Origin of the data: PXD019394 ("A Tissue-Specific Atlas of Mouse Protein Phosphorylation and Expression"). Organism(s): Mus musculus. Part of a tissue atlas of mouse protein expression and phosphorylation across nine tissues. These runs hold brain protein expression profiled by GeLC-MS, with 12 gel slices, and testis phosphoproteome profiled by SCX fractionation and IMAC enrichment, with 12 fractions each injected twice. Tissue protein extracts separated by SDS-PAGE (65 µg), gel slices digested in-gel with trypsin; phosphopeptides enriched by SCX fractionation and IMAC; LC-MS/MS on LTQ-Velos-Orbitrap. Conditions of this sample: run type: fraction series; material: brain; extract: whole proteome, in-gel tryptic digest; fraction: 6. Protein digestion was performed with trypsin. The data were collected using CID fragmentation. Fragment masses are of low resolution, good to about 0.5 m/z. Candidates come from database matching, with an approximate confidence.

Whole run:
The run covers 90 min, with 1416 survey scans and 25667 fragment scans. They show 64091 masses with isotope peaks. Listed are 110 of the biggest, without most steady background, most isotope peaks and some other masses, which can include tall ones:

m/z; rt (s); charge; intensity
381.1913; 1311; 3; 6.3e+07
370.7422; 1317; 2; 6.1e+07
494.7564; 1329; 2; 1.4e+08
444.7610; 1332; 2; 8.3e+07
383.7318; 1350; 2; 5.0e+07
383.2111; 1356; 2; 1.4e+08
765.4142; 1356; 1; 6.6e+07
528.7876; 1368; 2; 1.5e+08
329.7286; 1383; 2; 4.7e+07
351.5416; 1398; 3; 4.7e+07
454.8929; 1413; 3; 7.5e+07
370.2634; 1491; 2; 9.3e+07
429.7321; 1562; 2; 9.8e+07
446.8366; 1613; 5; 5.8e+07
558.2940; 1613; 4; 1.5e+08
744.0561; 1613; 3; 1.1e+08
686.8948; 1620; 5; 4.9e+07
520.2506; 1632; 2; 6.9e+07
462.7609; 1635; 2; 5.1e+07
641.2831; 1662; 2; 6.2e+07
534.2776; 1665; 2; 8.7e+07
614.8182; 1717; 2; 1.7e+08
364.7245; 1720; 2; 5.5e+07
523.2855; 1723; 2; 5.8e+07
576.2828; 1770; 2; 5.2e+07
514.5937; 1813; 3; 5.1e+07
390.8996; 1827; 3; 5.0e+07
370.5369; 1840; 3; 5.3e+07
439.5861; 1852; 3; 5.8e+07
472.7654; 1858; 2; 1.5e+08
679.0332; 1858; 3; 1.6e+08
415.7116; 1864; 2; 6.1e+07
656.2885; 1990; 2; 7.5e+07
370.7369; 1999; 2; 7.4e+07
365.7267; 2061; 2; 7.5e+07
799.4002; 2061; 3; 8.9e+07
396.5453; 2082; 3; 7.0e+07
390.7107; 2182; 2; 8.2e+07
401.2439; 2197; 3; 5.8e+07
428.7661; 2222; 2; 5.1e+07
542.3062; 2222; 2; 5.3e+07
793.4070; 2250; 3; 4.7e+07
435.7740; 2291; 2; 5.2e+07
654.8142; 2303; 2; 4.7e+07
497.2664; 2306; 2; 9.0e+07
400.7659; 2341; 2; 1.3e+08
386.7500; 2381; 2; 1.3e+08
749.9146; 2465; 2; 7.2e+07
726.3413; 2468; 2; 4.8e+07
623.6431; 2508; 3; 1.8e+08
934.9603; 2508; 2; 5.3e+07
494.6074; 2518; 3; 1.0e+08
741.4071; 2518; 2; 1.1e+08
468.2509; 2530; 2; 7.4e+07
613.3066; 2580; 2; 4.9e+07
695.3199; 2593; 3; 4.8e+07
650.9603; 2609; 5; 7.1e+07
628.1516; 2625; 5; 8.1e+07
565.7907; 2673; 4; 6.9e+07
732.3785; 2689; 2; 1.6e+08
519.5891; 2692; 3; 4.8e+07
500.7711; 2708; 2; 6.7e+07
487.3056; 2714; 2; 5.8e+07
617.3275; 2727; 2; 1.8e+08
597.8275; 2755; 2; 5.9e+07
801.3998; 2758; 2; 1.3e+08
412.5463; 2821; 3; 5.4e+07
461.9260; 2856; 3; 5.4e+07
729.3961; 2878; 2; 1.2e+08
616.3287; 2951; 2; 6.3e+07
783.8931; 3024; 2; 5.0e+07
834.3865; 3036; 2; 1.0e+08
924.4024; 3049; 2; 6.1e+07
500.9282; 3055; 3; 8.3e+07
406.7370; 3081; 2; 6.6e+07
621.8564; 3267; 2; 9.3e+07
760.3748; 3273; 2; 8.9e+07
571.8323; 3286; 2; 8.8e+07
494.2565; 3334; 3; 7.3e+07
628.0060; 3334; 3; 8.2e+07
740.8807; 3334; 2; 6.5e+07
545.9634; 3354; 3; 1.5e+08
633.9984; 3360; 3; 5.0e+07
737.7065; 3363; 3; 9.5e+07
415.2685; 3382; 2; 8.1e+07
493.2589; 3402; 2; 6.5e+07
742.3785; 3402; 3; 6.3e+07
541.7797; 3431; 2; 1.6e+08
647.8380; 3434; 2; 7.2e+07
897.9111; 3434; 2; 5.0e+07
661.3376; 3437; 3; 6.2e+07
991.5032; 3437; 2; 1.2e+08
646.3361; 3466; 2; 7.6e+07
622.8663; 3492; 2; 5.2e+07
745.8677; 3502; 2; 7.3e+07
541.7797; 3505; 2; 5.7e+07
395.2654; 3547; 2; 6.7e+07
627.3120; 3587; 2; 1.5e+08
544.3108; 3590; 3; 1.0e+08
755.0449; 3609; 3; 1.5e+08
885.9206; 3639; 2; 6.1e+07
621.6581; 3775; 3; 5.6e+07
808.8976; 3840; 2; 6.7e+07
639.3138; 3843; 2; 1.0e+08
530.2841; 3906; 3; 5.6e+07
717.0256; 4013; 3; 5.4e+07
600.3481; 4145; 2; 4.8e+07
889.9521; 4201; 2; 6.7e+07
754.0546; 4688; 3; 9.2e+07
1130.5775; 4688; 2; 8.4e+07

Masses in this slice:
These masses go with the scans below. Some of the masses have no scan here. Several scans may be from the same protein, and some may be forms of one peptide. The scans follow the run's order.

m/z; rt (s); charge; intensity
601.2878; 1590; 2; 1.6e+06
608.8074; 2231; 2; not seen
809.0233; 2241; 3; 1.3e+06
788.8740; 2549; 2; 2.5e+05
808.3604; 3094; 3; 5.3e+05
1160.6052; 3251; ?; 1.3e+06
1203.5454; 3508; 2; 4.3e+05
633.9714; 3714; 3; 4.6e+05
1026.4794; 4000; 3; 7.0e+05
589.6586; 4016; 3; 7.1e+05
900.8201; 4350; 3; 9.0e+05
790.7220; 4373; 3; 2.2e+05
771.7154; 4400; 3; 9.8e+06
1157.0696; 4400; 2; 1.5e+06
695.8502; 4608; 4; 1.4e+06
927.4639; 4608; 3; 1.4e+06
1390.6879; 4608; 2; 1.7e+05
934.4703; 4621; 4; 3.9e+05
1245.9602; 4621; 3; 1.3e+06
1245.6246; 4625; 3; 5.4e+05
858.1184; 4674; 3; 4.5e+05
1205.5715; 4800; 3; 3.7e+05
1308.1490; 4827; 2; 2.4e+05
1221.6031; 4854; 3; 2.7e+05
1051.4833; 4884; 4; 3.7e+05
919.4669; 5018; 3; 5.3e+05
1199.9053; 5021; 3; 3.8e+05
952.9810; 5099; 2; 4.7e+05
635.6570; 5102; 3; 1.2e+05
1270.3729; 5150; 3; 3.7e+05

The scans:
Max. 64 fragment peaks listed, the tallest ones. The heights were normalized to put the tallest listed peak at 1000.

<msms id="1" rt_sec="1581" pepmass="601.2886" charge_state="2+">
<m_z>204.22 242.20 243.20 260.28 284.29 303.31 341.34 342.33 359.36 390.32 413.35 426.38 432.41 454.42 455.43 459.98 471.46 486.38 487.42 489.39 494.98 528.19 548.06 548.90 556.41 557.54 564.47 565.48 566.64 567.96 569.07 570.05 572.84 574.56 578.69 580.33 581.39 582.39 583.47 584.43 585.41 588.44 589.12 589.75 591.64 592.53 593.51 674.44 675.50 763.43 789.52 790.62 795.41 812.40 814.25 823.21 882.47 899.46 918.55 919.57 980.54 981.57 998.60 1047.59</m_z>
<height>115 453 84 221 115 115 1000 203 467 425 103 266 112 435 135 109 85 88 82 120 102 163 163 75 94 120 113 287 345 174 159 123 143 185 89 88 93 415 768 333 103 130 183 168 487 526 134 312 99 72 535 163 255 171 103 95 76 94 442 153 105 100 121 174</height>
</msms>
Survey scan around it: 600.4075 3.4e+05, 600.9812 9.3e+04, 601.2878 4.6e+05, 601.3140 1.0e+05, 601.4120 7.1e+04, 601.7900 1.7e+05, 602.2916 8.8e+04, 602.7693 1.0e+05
Ranking:
1. GPEEDANVSVGK (confident)
From: Sodium- and chloride-dependent glycine transporter 2 (Slc6a5, Q761V0)
Fragment annotation: 789.52 = y8, 592.53 = prec-H2O²⁺, 918.55 = y9, 390.32 = y4, 674.44 = y7, 795.41 = b8-NH3, 1047.59 = y10, 812.40 = b8, 528.19 = b5, 790.62 = y8 M+1, 919.57 = y9 M+1, 572.84 = y11²⁺, 998.60 = b10, 489.39 = y5, 284.29 = b3, 303.31 = y3, 204.22 = y2, 459.98 = y9²⁺, 980.54 = b10-H2O, 413.35 = b4, 675.50 = y7 M+1, 899.46 = b9, 581.39 = b6-H2O, 882.47 = b9-NH3

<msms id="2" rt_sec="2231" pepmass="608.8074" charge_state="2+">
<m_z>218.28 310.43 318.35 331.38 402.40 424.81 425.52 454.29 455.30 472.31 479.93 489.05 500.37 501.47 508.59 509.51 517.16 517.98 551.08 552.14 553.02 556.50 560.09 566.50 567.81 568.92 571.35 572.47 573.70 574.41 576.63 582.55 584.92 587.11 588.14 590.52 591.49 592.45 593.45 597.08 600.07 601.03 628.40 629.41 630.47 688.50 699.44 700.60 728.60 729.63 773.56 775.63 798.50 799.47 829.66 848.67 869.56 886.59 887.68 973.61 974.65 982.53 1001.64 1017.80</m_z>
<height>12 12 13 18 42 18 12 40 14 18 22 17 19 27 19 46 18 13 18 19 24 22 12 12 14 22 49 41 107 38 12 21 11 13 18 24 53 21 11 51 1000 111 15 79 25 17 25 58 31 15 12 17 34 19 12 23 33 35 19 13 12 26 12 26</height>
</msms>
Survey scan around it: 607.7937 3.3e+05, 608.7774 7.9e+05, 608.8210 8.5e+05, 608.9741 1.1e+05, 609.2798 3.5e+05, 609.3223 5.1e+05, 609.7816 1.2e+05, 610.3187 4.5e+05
Ranking:
1. N[Deamidated]VVQEDEAIAK (leaning)
2. NVVQ[Deamidated]EDEAIAK (doubtful)
From: Dynein, axonemal, heavy chain 6 (Dnah6, E9Q0B6)
Fragment annotation for the first candidate: 600.07 = prec-H2O²⁺, 629.41 = y6-NH3, 571.35 = b5, 402.40 = y4, 798.50 = b7-NH3, 869.56 = b8-NH3, 982.53 = b9-NH3, 630.47 = y6-NH3 M+1, 799.47 = b7-NH3 M+1

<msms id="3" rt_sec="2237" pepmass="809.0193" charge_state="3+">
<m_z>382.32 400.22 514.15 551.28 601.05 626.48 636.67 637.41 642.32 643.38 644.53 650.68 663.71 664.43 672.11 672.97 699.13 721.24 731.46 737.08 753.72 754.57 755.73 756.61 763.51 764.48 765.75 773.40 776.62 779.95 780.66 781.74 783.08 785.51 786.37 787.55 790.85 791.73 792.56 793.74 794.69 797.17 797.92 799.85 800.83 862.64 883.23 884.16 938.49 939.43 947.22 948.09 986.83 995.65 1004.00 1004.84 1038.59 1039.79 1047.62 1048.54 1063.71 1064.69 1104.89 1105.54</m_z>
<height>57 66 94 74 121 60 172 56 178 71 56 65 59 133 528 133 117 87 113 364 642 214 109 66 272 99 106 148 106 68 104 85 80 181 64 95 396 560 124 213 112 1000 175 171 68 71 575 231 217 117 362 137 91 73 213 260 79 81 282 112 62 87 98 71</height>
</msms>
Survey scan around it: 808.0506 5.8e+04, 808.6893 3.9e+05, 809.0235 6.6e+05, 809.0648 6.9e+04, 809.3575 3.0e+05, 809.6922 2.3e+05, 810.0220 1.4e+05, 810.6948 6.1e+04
Ranking:
1. ESNSNQC[Carbamidomethyl]VYAAHN[Deamidated]SVVIDEC[Carbamidomethyl]K (leaning)
2. ESNSNQC[Carbamidomethyl]VYAAHNSVVIDEC[Carbamidomethyl]K selected as M+1 (doubtful)
From: Excitatory amino acid transporter 2 (Slc1a2, P43006)
Fragment annotation for the first candidate: 753.72 = y13²⁺, 883.23 = y15²⁺, 737.08 = y19³⁺, 947.22 = y16²⁺, 763.51 = y6, 1004.84 = y17²⁺, 642.32 = b6-H2O, 636.67 = y11²⁺, 773.40 = b14-H2O²⁺, 664.43 = y5, 764.48 = y6 M+1, 1104.89 = y19²⁺, 514.15 = b5-H2O, 1064.69 = y9, 551.28 = y4, 643.38 = b6-H2O M+1, 400.22 = b4-H2O, 382.32 = y6²⁺

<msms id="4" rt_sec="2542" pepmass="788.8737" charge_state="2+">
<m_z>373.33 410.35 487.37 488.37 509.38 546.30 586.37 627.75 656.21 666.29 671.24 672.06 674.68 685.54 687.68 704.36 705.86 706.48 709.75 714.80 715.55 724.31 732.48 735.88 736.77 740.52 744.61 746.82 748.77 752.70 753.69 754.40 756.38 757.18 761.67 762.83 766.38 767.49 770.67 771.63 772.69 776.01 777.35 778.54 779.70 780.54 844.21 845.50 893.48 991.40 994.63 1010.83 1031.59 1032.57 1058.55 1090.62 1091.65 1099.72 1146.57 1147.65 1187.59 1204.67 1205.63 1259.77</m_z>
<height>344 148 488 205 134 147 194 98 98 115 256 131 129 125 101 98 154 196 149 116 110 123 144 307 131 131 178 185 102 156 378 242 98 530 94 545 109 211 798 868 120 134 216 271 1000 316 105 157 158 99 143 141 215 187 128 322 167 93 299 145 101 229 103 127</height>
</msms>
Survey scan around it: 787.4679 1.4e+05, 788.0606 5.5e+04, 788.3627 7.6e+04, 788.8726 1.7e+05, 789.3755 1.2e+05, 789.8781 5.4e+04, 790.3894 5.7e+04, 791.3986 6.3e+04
Ranking:
1. IGM[Oxidation]IDGEC[Carbamidomethyl]VVNPTR (confident)
From: Polyribonucleotide nucleotidyltransferase 1, mitochondrial (Pnpt1, Q8K1R3)
Fragment annotation: 779.70 = prec-H2O²⁺, 487.37 = y4, 373.33 = y3, 1090.62 = b10, 1146.57 = y10, 1204.67 = b11, 1031.59 = y9, 488.37 = y4 M+1, 586.37 = y5, 1091.65 = b10 M+1, 845.50 = y7, 546.30 = b5, 1147.65 = y10 M+1, 732.48 = b7 or y13²⁺, 1259.77 = y11, 685.54 = y6, 1205.63 = b11 M+1, 1187.59 = b11-NH3

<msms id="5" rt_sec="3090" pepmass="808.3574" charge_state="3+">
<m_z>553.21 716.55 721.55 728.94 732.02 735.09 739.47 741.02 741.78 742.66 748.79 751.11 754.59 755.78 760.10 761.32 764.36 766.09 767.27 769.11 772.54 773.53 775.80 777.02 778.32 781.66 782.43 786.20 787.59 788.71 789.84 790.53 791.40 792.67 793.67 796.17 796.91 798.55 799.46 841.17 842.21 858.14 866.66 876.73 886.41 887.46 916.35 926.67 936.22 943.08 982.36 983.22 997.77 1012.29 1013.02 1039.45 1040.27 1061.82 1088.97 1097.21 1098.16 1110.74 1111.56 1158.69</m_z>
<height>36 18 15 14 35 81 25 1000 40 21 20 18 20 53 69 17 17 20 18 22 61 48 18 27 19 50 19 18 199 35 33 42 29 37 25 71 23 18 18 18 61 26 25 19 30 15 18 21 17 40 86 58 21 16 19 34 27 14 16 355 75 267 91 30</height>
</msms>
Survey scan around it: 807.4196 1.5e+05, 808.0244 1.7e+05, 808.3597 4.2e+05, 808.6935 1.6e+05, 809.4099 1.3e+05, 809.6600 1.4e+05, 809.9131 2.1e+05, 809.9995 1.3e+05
Ranking:
1. TTPEYVFHC[Carbamidomethyl]QSSVM[Oxidation]SVC[Carbamidomethyl]FAR selected as M+1 (leaning)
From: Cytoplasmic dynein 1 intermediate chain 1 (Dync1i1, O88485), if the peptide is right
Fragment annotation: 741.02 = y18³⁺, 1110.74 = y18²⁺, 735.09 = y18-H2O³⁺ or y18-NH3³⁺, 553.21 = y4, 886.41 = y7, 739.47 = y6, 887.46 = y7 M+1

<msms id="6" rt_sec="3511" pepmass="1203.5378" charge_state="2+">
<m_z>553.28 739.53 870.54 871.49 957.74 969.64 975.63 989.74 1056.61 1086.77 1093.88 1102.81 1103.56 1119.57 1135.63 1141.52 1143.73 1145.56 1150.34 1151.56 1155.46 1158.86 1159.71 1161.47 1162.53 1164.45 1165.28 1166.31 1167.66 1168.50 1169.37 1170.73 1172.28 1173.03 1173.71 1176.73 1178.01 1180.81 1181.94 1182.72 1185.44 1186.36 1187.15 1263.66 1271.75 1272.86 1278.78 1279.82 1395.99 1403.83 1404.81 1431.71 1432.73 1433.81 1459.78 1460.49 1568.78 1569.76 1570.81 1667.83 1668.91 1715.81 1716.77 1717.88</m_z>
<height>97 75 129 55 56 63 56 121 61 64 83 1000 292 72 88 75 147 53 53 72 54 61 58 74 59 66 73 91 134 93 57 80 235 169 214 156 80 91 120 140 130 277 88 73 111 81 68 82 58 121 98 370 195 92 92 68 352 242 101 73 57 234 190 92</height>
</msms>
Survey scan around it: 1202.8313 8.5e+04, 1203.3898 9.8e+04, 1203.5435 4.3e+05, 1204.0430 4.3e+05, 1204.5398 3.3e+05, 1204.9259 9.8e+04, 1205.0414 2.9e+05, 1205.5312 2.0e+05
Ranking:
1. TTPEYVFHC[Carbamidomethyl]QSSVMSVC[Carbamidomethyl]FAR (confident)
From: Cytoplasmic dynein 1 intermediate chain 1 (Dync1i1, O88485)
Fragment annotation: 1102.81 = y18²⁺, 1431.71 = y12, 1568.78 = y13, 1569.76 = y13 M+1, 1715.81 = y14, 1432.73 = y12 M+1, 1716.77 = y14 M+1, 1143.73 = y10, 870.54 = y7, 989.74 = y16²⁺, 1271.75 = y11, 553.28 = y4, 1135.63 = b9, 1272.86 = y11 M+1, 739.53 = y6, 1263.66 = b10, 1667.83 = b14, 969.64 = y8, 1056.61 = y9, 1668.91 = b14 M+1, 975.63 = b8, 871.49 = y7 M+1

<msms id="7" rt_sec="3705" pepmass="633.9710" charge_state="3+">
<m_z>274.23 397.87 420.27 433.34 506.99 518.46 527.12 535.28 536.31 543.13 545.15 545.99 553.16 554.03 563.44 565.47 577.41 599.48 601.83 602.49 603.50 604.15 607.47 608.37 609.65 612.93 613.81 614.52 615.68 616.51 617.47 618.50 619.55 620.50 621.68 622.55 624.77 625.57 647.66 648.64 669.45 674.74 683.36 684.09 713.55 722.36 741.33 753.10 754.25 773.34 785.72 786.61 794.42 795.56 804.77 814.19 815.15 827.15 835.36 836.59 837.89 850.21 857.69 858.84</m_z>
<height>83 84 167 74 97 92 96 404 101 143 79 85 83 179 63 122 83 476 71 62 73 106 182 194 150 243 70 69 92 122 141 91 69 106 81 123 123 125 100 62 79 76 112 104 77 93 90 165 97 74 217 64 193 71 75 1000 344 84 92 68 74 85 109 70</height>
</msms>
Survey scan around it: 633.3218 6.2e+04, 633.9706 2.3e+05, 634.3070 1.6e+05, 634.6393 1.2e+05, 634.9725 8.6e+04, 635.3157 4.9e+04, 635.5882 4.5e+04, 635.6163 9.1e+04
Ranking:
1. WSPVHPALFAC[Carbamidomethyl]VDGMGR (confident)
From: Cytoplasmic dynein 1 intermediate chain 1 (Dync1i1, O88485)
Fragment annotation: 814.19 = y15²⁺, 535.28 = y5, 794.42 = y7, 607.47 = b5, 554.03 = b10²⁺, 420.27 = y4, 683.36 = b12²⁺, 857.69 = y16²⁺, 536.31 = y5 M+1, 647.66 = y12²⁺, 506.99 = y9²⁺, 518.46 = b9²⁺, 397.87 = y7²⁺, 274.23 = b2, 433.34 = y8²⁺, 795.56 = y7 M+1, 563.44 = y10²⁺

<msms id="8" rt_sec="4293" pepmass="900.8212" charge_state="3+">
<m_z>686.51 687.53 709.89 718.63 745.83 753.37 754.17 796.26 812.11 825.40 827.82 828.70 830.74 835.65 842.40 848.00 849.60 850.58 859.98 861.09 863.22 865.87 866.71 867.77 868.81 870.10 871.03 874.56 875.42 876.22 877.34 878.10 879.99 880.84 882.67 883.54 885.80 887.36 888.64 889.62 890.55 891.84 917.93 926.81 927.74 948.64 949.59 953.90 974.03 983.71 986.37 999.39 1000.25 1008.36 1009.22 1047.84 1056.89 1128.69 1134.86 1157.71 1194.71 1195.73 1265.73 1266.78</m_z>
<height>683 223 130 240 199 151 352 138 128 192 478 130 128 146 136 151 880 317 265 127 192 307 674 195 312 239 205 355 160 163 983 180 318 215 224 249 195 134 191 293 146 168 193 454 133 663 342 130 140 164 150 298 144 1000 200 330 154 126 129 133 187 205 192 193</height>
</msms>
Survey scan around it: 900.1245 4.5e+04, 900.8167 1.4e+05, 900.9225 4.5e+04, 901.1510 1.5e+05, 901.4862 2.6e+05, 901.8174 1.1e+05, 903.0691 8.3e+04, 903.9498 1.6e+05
Ranking:
1. KVNIENVADQGPGIAFVVYPEALTR (fairly confident)
From: Sodium- and chloride-dependent glycine transporter 2 (Slc6a5, Q761V0)
Fragment annotation: 1008.36 = b19²⁺, 877.34 = b17²⁺, 849.60 = y7, 686.51 = y6, 948.64 = y8, 827.82 = b16²⁺, 926.81 = b18²⁺, 754.17 = b15²⁺, 949.59 = y8 M+1, 1047.84 = y9 or b20-H2O²⁺, 850.58 = y7 M+1, 718.63 = y13²⁺ or b14²⁺, 687.53 = y6 M+1, 1265.73 = b12 or y11, 1194.71 = y10, 983.71 = b9, 1056.89 = b20²⁺

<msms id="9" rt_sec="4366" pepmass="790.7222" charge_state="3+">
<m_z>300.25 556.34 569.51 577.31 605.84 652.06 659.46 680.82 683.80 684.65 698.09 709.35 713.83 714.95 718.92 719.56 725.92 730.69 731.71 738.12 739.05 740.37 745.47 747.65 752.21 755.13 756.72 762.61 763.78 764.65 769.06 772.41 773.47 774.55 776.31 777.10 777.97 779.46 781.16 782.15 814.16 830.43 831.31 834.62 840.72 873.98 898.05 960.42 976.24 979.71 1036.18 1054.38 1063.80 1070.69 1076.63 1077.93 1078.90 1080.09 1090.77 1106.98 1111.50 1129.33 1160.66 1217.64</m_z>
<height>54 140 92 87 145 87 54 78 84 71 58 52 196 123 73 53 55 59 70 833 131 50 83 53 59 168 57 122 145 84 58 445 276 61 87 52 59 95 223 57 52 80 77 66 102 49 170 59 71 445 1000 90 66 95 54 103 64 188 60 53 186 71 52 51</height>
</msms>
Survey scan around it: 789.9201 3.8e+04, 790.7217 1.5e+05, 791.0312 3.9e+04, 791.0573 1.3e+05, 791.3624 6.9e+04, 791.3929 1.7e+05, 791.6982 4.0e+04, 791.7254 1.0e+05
Ranking:
1. IWIYDVGELAVPHND[Carbamidomethyl]EWTR (doubtful)
2. IWIYDVGELAVPHNDE[Carbamidomethyl]WTR (doubtful)
3. IWIYDVGELAVPH[Carbamidomethyl]NDEWTR (doubtful)
From: Cytoplasmic dynein 1 intermediate chain 1 (Dync1i1, O88485), if the peptide is right
Fragment annotation for the first candidate: 1036.18 = y17²⁺, 979.71 = y16²⁺, 772.41 = b6-H2O, 773.47 = b6-H2O M+1, 1111.50 = y8, 898.05 = y15²⁺, 605.84 = y9²⁺, 556.34 = y8²⁺, 762.61 = y12²⁺, 840.72 = y14²⁺, 745.47 = y5-H2O, 1129.33 = y18²⁺, 698.09 = y11²⁺, 300.25 = b2, 1160.66 = b10

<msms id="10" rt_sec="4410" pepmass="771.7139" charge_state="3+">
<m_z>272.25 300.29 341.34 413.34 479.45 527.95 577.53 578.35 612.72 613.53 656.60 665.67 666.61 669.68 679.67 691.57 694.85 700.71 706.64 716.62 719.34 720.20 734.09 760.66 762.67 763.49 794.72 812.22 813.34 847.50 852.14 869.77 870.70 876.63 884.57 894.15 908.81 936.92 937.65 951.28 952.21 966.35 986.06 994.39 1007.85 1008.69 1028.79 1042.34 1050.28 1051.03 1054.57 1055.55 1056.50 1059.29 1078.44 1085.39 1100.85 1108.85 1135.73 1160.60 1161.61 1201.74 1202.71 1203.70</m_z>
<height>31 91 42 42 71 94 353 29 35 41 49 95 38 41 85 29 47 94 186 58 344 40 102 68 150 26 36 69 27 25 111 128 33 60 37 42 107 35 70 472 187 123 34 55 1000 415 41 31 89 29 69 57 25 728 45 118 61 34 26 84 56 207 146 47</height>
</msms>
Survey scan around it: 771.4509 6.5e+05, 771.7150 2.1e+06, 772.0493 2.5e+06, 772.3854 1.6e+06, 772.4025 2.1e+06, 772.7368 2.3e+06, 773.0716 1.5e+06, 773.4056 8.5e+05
Ranking:
1. IWIYDVGELAVPHNDEWTR (confident)
From: Cytoplasmic dynein 1 intermediate chain 1 (Dync1i1, O88485)
Fragment annotation: 1007.85 = y17²⁺, 951.28 = y16²⁺, 577.53 = y9²⁺, 706.64 = y5, 762.67 = y13²⁺, 869.77 = y15²⁺, 734.09 = y12²⁺, 527.95 = y8²⁺, 300.29 = b2, 1160.60 = b10, 1054.57 = y8, 812.22 = y14²⁺, 1100.85 = y18²⁺, 1055.55 = y8 M+1, 1161.61 = b10 M+1, 413.34 = b3, 272.25 = a2, 691.57 = b5, 847.50 = b7

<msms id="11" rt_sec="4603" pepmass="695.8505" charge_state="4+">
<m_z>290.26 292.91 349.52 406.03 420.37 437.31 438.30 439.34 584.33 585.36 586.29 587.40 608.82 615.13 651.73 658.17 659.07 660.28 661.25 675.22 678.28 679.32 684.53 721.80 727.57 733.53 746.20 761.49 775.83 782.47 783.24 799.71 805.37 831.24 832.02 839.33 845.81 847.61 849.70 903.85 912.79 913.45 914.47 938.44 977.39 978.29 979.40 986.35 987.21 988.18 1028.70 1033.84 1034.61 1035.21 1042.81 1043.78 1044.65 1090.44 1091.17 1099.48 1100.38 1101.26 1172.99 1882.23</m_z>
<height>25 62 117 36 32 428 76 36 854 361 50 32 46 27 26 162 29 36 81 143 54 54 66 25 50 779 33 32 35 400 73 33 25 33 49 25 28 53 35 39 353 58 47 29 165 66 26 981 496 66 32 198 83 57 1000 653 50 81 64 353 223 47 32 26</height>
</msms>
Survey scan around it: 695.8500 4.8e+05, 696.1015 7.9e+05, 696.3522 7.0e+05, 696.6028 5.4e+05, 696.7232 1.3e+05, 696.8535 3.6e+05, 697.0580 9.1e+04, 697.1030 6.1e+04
Ranking:
1. ELTEEEKQQILHSEEFLIFFDR (confident)
From: Cytoplasmic dynein 1 intermediate chain 1 (Dync1i1, O88485)
Fragment annotation: 1042.81 = b17²⁺, 986.35 = b16²⁺, 584.33 = y4, 733.53 = b18³⁺, 437.31 = y3, 782.47 = b19³⁺, 585.36 = y4 M+1, 1099.48 = b18²⁺, 912.79 = b15²⁺, 1033.84 = b17-H2O²⁺, 977.39 = b16-H2O²⁺ or b16-NH3²⁺, 349.52 = y5²⁺, 1090.44 = y17²⁺ or b18-H2O²⁺, 438.30 = y3 M+1, 406.03 = y6²⁺, 615.13 = b10²⁺, 290.26 = y2

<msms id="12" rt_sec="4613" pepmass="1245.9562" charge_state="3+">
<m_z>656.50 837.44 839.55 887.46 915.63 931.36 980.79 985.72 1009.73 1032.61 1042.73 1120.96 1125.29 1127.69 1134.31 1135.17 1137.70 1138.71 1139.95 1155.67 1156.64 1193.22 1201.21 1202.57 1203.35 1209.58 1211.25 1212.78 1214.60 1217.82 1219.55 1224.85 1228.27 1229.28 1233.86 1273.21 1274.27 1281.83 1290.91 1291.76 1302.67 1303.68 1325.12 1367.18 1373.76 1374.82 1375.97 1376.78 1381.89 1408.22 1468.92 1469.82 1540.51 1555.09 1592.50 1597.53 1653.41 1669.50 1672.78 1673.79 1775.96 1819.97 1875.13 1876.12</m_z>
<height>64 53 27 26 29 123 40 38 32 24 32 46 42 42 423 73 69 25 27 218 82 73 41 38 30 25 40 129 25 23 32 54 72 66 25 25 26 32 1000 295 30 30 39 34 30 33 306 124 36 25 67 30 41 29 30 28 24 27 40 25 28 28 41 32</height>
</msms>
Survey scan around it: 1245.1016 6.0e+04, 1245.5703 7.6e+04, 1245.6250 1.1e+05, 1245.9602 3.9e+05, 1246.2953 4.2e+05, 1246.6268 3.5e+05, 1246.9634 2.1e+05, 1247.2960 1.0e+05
Ranking:
1. ETEALLQSIGISPEPPLVSTPSDAGSQ[Deamidated]DSGDLGPLTR (leaning)
2. ETEALLQSIGISPEPPLVSTPSDAGSQDSGDLGPLTR selected as M+1 (doubtful)
From: a variant or close relative of Cytoplasmic dynein 1 intermediate chain 1 (Dync1i1, O88485), if the peptide is right
Fragment annotation for the first candidate: 1290.91 = y26²⁺, 1134.31 = y23²⁺, 1375.97 = y28²⁺, 1155.67 = b11, 931.36 = y19²⁺, 1156.64 = b11 M+1, 1137.70 = b11-H2O, 1468.92 = b14, 656.50 = y6, 1875.13 = b18, 1540.51 = y31²⁺, 985.72 = b9, 1374.82 = y14, 1876.12 = b18 M+1, 1042.73 = b10, 1469.82 = b14 M+1, 915.63 = y9, 1775.96 = b17, 1653.41 = y33²⁺

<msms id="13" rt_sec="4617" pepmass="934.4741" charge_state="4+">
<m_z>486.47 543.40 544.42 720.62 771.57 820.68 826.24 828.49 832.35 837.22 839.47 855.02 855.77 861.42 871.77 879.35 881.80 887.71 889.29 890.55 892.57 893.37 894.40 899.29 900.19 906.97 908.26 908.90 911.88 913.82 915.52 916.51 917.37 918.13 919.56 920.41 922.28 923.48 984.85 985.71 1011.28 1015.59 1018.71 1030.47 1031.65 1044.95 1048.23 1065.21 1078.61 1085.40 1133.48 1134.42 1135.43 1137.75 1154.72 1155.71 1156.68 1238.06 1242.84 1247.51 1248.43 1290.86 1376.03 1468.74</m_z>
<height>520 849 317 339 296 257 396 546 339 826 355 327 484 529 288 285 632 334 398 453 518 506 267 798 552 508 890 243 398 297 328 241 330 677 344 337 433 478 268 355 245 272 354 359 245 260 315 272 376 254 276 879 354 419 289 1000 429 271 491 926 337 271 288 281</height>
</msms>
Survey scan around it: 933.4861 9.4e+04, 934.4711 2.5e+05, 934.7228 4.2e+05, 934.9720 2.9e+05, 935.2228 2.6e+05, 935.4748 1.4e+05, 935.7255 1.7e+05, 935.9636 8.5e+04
Ranking:
1. ETEALLQSIGISPEPPLVSTPSDAGSQDSGDLGPLTR (fairly confident)
From: a variant or close relative of Cytoplasmic dynein 1 intermediate chain 1 (Dync1i1, O88485)
Fragment annotation: 1155.71 = b11, 1247.51 = y25²⁺, 1134.42 = y23²⁺, 543.40 = y5, 828.49 = y8, 486.47 = y4, 1242.84 = b12, 1156.68 = b11 M+1, 1030.47 = y10, 985.71 = b9, 887.71 = y18²⁺, 915.52 = y9, 771.57 = y7, 1376.03 = y28²⁺, 1468.74 = b14, 1290.86 = y26²⁺, 1085.40 = y22²⁺, 1031.65 = y10 M+1, 916.51 = y9 M+1

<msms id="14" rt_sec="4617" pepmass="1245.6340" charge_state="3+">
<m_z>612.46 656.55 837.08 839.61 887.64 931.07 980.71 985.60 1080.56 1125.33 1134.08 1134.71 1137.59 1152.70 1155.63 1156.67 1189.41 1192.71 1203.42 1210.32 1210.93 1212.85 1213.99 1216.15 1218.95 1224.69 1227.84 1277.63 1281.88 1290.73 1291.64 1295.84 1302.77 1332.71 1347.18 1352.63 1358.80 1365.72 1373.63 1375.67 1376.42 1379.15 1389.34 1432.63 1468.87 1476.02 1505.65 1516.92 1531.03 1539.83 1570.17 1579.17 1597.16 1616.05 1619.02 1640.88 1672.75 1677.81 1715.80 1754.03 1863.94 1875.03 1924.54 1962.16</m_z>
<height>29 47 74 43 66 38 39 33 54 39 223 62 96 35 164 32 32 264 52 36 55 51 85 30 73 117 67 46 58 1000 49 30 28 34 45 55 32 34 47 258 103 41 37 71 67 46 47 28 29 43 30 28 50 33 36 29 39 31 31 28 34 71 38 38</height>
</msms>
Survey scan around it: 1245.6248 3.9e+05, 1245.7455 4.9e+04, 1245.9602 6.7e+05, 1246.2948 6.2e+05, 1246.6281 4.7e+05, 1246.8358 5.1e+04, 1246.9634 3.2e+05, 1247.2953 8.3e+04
Same neutral mass as scan 13, at another charge and at about the same time. The peaks in common include scan 13's b9, b11, b14, y18²⁺, y23²⁺, y26²⁺ and y28²⁺.
Ranking:
1. ETEALLQSIGISPEPPLVSTPSDAGSQDSGDLGPLTR (fairly confident)
From: a variant or close relative of Cytoplasmic dynein 1 intermediate chain 1 (Dync1i1, O88485)
Fragment annotation: 1290.73 = y26²⁺, 1375.67 = y28²⁺, 1134.08 = y23²⁺, 1155.63 = b11, 1224.69 = b12-H2O, 1137.59 = b11-H2O, 837.08 = y17²⁺, 1875.03 = b18, 1468.87 = b14, 887.64 = y18²⁺, 1080.56 = b21²⁺, 656.55 = y6, 1373.63 = y14, 1476.02 = y30²⁺, 1347.18 = y27²⁺, 1539.83 = y31²⁺, 980.71 = y20²⁺, 1672.75 = y17, 931.07 = y19²⁺, 1962.16 = b19, 985.60 = b9, 1156.67 = b11 M+1, 1302.77 = y13

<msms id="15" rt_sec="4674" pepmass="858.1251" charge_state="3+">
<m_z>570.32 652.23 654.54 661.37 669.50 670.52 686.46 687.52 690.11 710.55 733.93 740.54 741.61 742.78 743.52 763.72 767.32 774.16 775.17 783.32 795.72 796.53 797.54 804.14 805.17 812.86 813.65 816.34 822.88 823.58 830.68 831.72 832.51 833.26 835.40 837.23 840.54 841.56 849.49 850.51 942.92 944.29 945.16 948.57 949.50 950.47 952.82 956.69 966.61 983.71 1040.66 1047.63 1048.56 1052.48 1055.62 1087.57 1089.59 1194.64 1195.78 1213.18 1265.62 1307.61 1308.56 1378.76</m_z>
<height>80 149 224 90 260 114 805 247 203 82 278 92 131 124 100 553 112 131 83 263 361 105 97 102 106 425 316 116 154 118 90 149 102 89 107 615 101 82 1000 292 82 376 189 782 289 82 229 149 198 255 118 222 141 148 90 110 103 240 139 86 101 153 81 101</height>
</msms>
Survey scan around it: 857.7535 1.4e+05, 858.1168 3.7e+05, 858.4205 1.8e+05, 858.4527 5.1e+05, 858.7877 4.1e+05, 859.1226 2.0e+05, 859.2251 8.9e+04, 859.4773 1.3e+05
Against scan 8, the neutral mass is about 128.09 Da lighter. The peaks in common include scan 8's y6, y7 and y8. Shifted by that mass, divided by the ion's charge: scan 8's b16²⁺ to 763.72 (b15²⁺ here), b17²⁺ to 812.86 (b16²⁺ here), b19²⁺ to 944.29 (b18²⁺ here).
Ranking:
1. VNIENVADQGPGIAFVVYPEALTR (fairly confident)
From: Sodium- and chloride-dependent glycine transporter 2 (Slc6a5, Q761V0)
Fragment annotation: 849.49 = y7, 686.46 = y6, 948.57 = y8, 763.72 = b15²⁺, 812.86 = b16²⁺, 944.29 = b18²⁺, 795.72 = y15²⁺, 850.51 = y7 M+1, 949.50 = y8 M+1, 687.52 = y6 M+1, 1194.64 = b12 or y10, 952.82 = y18²⁺, 654.54 = b13²⁺, 1047.63 = y9, 690.11 = y12²⁺ or b14²⁺, 1307.61 = b13, 1048.56 = y9 M+1, 767.32 = y14²⁺, 804.14 = b16-H2O²⁺, 1378.76 = b14 or y12, 1265.62 = y11, 740.54 = b7, 1308.56 = b13 M+1, 570.32 = b5

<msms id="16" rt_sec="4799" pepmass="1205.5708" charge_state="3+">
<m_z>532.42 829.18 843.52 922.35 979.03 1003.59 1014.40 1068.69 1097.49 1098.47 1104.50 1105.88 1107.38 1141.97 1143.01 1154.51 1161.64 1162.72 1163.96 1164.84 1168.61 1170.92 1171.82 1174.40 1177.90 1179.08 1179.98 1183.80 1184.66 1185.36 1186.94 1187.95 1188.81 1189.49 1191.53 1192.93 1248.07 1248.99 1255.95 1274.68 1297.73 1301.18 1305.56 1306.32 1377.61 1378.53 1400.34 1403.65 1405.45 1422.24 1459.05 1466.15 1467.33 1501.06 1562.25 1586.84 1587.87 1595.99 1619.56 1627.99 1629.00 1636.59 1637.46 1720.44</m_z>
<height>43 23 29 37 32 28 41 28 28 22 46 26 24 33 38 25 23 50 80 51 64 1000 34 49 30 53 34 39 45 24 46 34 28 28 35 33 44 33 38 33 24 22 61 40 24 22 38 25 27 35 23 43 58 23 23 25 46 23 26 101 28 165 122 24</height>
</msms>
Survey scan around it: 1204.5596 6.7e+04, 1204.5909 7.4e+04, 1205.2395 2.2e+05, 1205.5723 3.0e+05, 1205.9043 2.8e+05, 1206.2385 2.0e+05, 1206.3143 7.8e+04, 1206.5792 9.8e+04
Ranking:
1. DGM[Oxidation]FSESSFNSPQGVAIADNVIYVADTEN[Deamidated]HLIR selected as M+1 (tentative)
2. DGM[Oxidation]FSESSFNSPQGVAIADNVIYVADTENHLIR selected as M+2 (doubtful)
3. DGM[Oxidation]FSESSFNSPQGVAIADN[Deamidated]VIYVADTENHLIR selected as M+1 (doubtful)
4. NYM[Oxidation]VQTEDQYIFIHDALLEAVTC[Carbamidomethyl]GNTEVPAR selected as M+1 (doubtful)
From: NHL repeat-containing protein 2 (Nhlrc2, Q8BZW8)
Fragment annotation for the first candidate: 1168.61 = y10, 1586.84 = b15, 1720.44 = b32²⁺

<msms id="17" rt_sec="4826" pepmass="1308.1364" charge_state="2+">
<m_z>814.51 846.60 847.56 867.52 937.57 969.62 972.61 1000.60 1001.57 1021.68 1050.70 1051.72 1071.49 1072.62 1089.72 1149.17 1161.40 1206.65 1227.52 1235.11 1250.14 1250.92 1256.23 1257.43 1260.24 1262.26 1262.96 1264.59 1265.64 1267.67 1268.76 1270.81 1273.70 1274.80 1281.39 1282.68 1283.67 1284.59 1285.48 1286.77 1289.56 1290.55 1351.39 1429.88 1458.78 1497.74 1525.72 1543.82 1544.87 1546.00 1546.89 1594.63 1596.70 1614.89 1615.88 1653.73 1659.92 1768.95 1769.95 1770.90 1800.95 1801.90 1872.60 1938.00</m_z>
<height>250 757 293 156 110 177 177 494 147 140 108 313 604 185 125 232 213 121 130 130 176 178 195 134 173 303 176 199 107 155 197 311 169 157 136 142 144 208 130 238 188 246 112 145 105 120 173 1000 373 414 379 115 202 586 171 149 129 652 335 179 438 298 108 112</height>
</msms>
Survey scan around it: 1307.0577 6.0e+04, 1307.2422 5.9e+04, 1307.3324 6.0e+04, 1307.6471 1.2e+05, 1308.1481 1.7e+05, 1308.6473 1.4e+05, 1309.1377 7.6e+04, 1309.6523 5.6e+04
Ranking:
1. DSDVFLHWAPVEEAGDPTQILFK selected as M+1 (confident)
From: TBC1 domain family member 17 (Tbc1d17, Q8BYH7)
Fragment annotation: 1543.82 = y14, 846.60 = y7, 1768.95 = b16, 1071.49 = b9, 1614.89 = y15, 1000.60 = b8 or y9-H2O, 1800.95 = y16, 1544.87 = y14 M+1, 1769.95 = b16 M+1, 1801.90 = y16 M+1, 847.56 = y7 M+1, 814.51 = b7, 1149.17 = y20²⁺, 1596.70 = b14, 969.62 = y17²⁺, 1250.14 = y22²⁺, 1525.72 = b13, 1615.88 = y15 M+1, 1267.67 = b11, 1653.73 = b15, 1089.72 = y10, 1206.65 = y21²⁺, 1497.74 = a13, 1938.00 = y17

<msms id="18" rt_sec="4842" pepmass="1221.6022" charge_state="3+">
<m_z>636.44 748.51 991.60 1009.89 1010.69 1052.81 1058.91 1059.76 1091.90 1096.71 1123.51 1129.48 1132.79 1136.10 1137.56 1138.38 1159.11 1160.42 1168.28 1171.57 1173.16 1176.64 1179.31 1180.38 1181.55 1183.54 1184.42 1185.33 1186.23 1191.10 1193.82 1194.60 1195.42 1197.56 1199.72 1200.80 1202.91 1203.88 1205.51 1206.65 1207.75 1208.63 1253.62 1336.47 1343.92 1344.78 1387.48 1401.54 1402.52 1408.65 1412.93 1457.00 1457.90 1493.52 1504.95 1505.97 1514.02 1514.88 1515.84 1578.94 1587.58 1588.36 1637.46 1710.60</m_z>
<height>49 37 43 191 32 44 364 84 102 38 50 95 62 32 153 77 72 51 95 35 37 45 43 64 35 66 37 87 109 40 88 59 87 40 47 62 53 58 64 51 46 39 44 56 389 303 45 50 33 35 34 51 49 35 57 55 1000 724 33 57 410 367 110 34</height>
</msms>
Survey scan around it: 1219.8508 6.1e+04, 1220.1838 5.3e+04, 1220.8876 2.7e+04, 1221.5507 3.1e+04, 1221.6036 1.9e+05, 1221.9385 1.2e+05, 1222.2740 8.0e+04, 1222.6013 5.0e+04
Ranking:
1. LYLVFPQDPSALSDSFHHLQ[Deamidated]LFDQDSSNVVSR (tentative)
2. LYLVFPQDPSALSDSFHHLQLFDQDSSNVVSR selected as M+1 (doubtful)
From: TBC1 domain family member 17 (Tbc1d17, Q8BYH7)
Fragment annotation for the first candidate: 1514.02 = y27²⁺, 1587.58 = y28²⁺, 1343.92 = y24²⁺, 1058.91 = y18²⁺ or y28³⁺, 1009.89 = y27³⁺, 1637.46 = y29²⁺, 1091.90 = y29³⁺, 1205.51 = b21²⁺, 636.44 = b5, 1253.62 = y11, 991.60 = y9

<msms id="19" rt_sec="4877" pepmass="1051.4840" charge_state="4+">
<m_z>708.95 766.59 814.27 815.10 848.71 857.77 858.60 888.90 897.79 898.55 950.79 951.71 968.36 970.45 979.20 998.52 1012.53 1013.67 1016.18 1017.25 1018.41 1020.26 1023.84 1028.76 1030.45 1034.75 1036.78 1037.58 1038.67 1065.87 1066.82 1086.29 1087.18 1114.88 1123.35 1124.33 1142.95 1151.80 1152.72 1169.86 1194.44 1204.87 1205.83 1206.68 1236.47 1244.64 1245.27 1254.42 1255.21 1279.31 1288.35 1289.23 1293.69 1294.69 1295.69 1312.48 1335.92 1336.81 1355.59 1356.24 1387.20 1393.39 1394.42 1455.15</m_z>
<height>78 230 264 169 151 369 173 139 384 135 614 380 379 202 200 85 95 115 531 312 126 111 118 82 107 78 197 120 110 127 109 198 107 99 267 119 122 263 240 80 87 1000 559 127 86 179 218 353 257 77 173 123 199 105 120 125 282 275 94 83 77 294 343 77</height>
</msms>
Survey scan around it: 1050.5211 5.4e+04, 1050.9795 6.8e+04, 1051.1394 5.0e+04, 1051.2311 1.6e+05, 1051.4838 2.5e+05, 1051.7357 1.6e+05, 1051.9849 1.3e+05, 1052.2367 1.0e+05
Ranking:
1. HN[Deamidated]KPLYSFEDNADYVYDVMWSPVHPALFAC[Carbamidomethyl]VDGMGR selected as M+1 (tentative)
2. HNKPLYSFEDN[Deamidated]ADYVYDVMWSPVHPALFAC[Carbamidomethyl]VDGMGR selected as M+1 (doubtful)
3. HNKPLYSFEDNADYVYDVMWSPVHPALFAC[Carbamidomethyl]VDGMGR selected as M+2 (doubtful)
From: Cytoplasmic dynein 1 intermediate chain 1 (Dync1i1, O88485)
Fragment annotation for the first candidate: 1204.87 = y21²⁺ or y31³⁺, 950.79 = y17²⁺, 1016.18 = y18²⁺, 897.79 = b15²⁺, 1254.42 = y22²⁺, 1393.39 = y24²⁺, 1335.92 = y23²⁺, 1123.35 = y20²⁺, 1245.27 = b20²⁺ or y22-H2O²⁺, 1293.69 = y12, 1065.87 = y19²⁺, 1294.69 = y12 M+1, 1012.53 = y9, 1455.15 = b24²⁺

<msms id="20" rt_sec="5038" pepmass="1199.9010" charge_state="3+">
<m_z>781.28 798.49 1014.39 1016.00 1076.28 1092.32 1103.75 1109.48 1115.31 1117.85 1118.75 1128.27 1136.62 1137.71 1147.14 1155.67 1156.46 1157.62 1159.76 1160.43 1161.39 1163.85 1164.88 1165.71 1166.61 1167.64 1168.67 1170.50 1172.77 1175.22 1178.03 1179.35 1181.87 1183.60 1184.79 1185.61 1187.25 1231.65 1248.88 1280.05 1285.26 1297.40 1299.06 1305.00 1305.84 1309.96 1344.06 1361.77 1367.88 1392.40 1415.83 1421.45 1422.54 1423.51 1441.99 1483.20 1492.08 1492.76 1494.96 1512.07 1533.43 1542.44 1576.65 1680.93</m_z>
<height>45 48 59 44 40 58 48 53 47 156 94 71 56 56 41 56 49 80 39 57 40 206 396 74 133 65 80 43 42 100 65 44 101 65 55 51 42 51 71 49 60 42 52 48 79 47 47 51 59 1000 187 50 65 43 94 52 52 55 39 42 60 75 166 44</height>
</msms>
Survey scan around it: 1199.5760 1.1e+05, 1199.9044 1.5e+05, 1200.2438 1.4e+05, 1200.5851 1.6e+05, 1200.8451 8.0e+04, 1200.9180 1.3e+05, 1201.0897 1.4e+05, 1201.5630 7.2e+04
Ranking:
1. DGMFSESSFNSPQGVAIADN[Deamidated]VIYVADTENHLIR (doubtful)
2. DGMFSESSFNSPQGVAIADNVIYVADTEN[Deamidated]HLIR (doubtful)
3. DGMFSESSFN[Deamidated]SPQGVAIADNVIYVADTENHLIR (doubtful)
4. DGMFSESSFNSPQ[Deamidated]GVAIADNVIYVADTENHLIR (doubtful)
From: NHL repeat-containing protein 2 (Nhlrc2, Q8BZW8), if the peptide is right
Fragment annotation for the first candidate: 1305.84 = y24²⁺, 1248.88 = y23²⁺

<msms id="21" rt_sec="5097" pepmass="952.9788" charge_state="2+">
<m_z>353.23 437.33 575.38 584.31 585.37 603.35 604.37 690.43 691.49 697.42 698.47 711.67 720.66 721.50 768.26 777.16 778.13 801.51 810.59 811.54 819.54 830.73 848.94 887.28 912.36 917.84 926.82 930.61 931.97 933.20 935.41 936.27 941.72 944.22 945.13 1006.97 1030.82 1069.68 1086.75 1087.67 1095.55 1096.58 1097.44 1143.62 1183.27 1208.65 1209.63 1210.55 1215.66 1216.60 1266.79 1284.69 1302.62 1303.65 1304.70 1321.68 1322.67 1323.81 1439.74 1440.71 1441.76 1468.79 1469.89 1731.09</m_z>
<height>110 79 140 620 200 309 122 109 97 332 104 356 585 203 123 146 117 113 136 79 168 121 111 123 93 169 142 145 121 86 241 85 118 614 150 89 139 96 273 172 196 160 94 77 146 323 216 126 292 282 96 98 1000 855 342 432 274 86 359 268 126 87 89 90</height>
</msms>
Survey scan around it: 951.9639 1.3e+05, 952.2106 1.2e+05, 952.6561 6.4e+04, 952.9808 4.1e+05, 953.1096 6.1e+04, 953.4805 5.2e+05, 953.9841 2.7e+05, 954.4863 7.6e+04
Ranking:
1. [Gln->pyro-Glu]-QQILHSEEFLIFFDR (confident)
From: Cytoplasmic dynein 1 intermediate chain 1 (Dync1i1, O88485)
Fragment annotation: 1302.62 = y10, 1303.65 = y10 M+1, 584.31 = y4, 944.22 = prec-H2O²⁺, 720.66 = y11²⁺, 1321.68 = b11, 1439.74 = y11, 697.42 = y5, 1208.65 = b10, 603.35 = b5, 1215.66 = y9, 1216.60 = y9 M+1, 1322.67 = b11 M+1, 1440.71 = y11 M+1, 1209.63 = b10 M+1, 1095.55 = b9, 819.54 = b7, 1096.58 = b9 M+1, 777.16 = y12²⁺, 575.38 = a5, 810.59 = y6, 604.37 = b5 M+1, 801.51 = b7-H2O, 353.23 = b3, 690.43 = b6, 698.47 = y5 M+1, 1284.69 = y10-H2O, 1469.89 = b12 M+1, 1468.79 = b12, 437.33 = y3, 811.54 = y6 M+1

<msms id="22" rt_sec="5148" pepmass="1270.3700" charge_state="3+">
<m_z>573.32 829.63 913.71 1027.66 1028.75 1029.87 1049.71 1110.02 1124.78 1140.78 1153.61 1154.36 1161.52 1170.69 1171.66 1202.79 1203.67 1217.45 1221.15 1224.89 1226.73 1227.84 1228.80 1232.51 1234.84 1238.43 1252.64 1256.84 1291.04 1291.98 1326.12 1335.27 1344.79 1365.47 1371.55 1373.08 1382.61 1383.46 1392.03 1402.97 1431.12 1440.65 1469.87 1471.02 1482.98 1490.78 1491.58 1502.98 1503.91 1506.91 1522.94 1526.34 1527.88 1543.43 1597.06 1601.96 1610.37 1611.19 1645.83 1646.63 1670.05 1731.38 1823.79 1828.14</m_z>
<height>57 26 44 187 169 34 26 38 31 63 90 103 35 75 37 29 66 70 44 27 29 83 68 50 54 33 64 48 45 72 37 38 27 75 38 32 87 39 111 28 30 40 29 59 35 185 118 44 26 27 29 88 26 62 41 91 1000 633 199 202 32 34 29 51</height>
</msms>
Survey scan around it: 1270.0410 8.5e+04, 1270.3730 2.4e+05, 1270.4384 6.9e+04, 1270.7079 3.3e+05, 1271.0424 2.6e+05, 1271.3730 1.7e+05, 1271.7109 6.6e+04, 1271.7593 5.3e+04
Ranking:
1. NSFGLAPAAPLQVHVPLSPN[Deamidated]QTVEISLPLNTVGSVLK (tentative)
2. NSFGLAPAAPLQVHVPLSPNQ[Deamidated]TVEISLPLNTVGSVLK (doubtful)
3. NSFGLAPAAPLQ[Deamidated]VHVPLSPNQTVEISLPLNTVGSVLK (doubtful)
From: AP-1 complex subunit beta-1 (Ap1b1, O35643)
Fragment annotation for the first candidate: 1610.37 = y31²⁺, 1645.83 = y32²⁺, 1027.66 = y10, 1490.78 = y28²⁺, 1392.03 = b27²⁺, 1154.36 = y22²⁺, 1526.34 = y29²⁺, 1382.61 = b27-H2O²⁺, 1227.84 = y12, 1170.69 = b23²⁺, 1291.98 = b25²⁺, 1228.80 = y12 M+1, 1140.78 = y11, 573.32 = b6-NH3, 1502.98 = b15, 1335.27 = b26²⁺, 1670.05 = y16, 1469.87 = y14, 829.63 = b9, 1503.91 = b15 M+1

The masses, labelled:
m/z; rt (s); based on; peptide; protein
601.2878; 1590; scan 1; GPEEDANVSVGK; Slc6a5
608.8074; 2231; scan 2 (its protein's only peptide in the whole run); N[Deamidated]VVQEDEAIAK (site uncertain); Dnah6 (rests on one peptide)
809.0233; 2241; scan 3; ESNSNQC[Carbamidomethyl]VYAAHN[Deamidated]SVVIDEC[Carbamidomethyl]K (modification uncertain); Slc1a2
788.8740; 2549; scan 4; IGM[Oxidation]IDGEC[Carbamidomethyl]VVNPTR; Pnpt1
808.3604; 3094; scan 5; TTPEYVFHC[Carbamidomethyl]QSSVM[Oxidation]SVC[Carbamidomethyl]FAR selected as M+1 (uncertain); Dync1i1, if the peptide is right
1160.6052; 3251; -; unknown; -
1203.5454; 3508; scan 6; TTPEYVFHC[Carbamidomethyl]QSSVMSVC[Carbamidomethyl]FAR; Dync1i1
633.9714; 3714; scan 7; WSPVHPALFAC[Carbamidomethyl]VDGMGR; Dync1i1
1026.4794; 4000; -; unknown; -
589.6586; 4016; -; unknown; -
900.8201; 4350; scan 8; KVNIENVADQGPGIAFVVYPEALTR; Slc6a5
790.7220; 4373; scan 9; IWIYDVGELAVPHND[Carbamidomethyl]EWTR (only a guess); Dync1i1, if the peptide is right
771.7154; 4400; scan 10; IWIYDVGELAVPHNDEWTR; Dync1i1
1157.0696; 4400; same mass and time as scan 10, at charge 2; IWIYDVGELAVPHNDEWTR; Dync1i1
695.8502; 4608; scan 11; ELTEEEKQQILHSEEFLIFFDR; Dync1i1
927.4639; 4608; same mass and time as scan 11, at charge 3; ELTEEEKQQILHSEEFLIFFDR; Dync1i1
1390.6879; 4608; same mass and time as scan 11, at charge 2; ELTEEEKQQILHSEEFLIFFDR; Dync1i1
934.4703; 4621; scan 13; ETEALLQSIGISPEPPLVSTPSDAGSQDSGDLGPLTR; a variant or close relative of Dync1i1
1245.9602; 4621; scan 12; ETEALLQSIGISPEPPLVSTPSDAGSQ[Deamidated]DSGDLGPLTR (uncertain); a variant or close relative of Dync1i1, if the peptide is right
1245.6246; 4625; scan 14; ETEALLQSIGISPEPPLVSTPSDAGSQDSGDLGPLTR; a variant or close relative of Dync1i1
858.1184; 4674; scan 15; VNIENVADQGPGIAFVVYPEALTR; Slc6a5
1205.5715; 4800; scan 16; DGM[Oxidation]FSESSFNSPQGVAIADNVIYVADTEN[Deamidated]HLIR selected as M+1 (uncertain); Nhlrc2
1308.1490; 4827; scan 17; DSDVFLHWAPVEEAGDPTQILFK selected as M+1; Tbc1d17
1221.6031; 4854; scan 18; LYLVFPQDPSALSDSFHHLQ[Deamidated]LFDQDSSNVVSR (uncertain); Tbc1d17
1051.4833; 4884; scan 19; HN[Deamidated]KPLYSFEDNADYVYDVMWSPVHPALFAC[Carbamidomethyl]VDGMGR selected as M+1 (uncertain); Dync1i1
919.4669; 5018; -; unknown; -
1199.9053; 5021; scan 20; DGMFSESSFNSPQGVAIADN[Deamidated]VIYVADTENHLIR (only a guess); Nhlrc2, if the peptide is right
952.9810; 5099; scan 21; [Gln->pyro-Glu]-QQILHSEEFLIFFDR; Dync1i1
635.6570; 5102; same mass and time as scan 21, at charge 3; [Gln->pyro-Glu]-QQILHSEEFLIFFDR; Dync1i1
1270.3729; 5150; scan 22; NSFGLAPAAPLQVHVPLSPN[Deamidated]QTVEISLPLNTVGSVLK (site uncertain); Ap1b1

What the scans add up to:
- Scans 1, 8 and 15: 3 peptides of Sodium- and chloride-dependent glycine transporter 2 (Slc6a5, Q761V0). These scans cover residues 129-140 and 534-558 of its 799 residues.
- Scans 6, 7, 10, 11, 13, 14, 19 and 21: 7 peptides of Cytoplasmic dynein 1 intermediate chain 1 (Dync1i1, O88485) or of its close relatives. Scans 5, 9 and 12 may belong here too.
- Scans 17 and 18: 2 peptides of TBC1 domain family member 17 (Tbc1d17, Q8BYH7). These scans cover residues 41-63 and 182-213 of its 645 residues.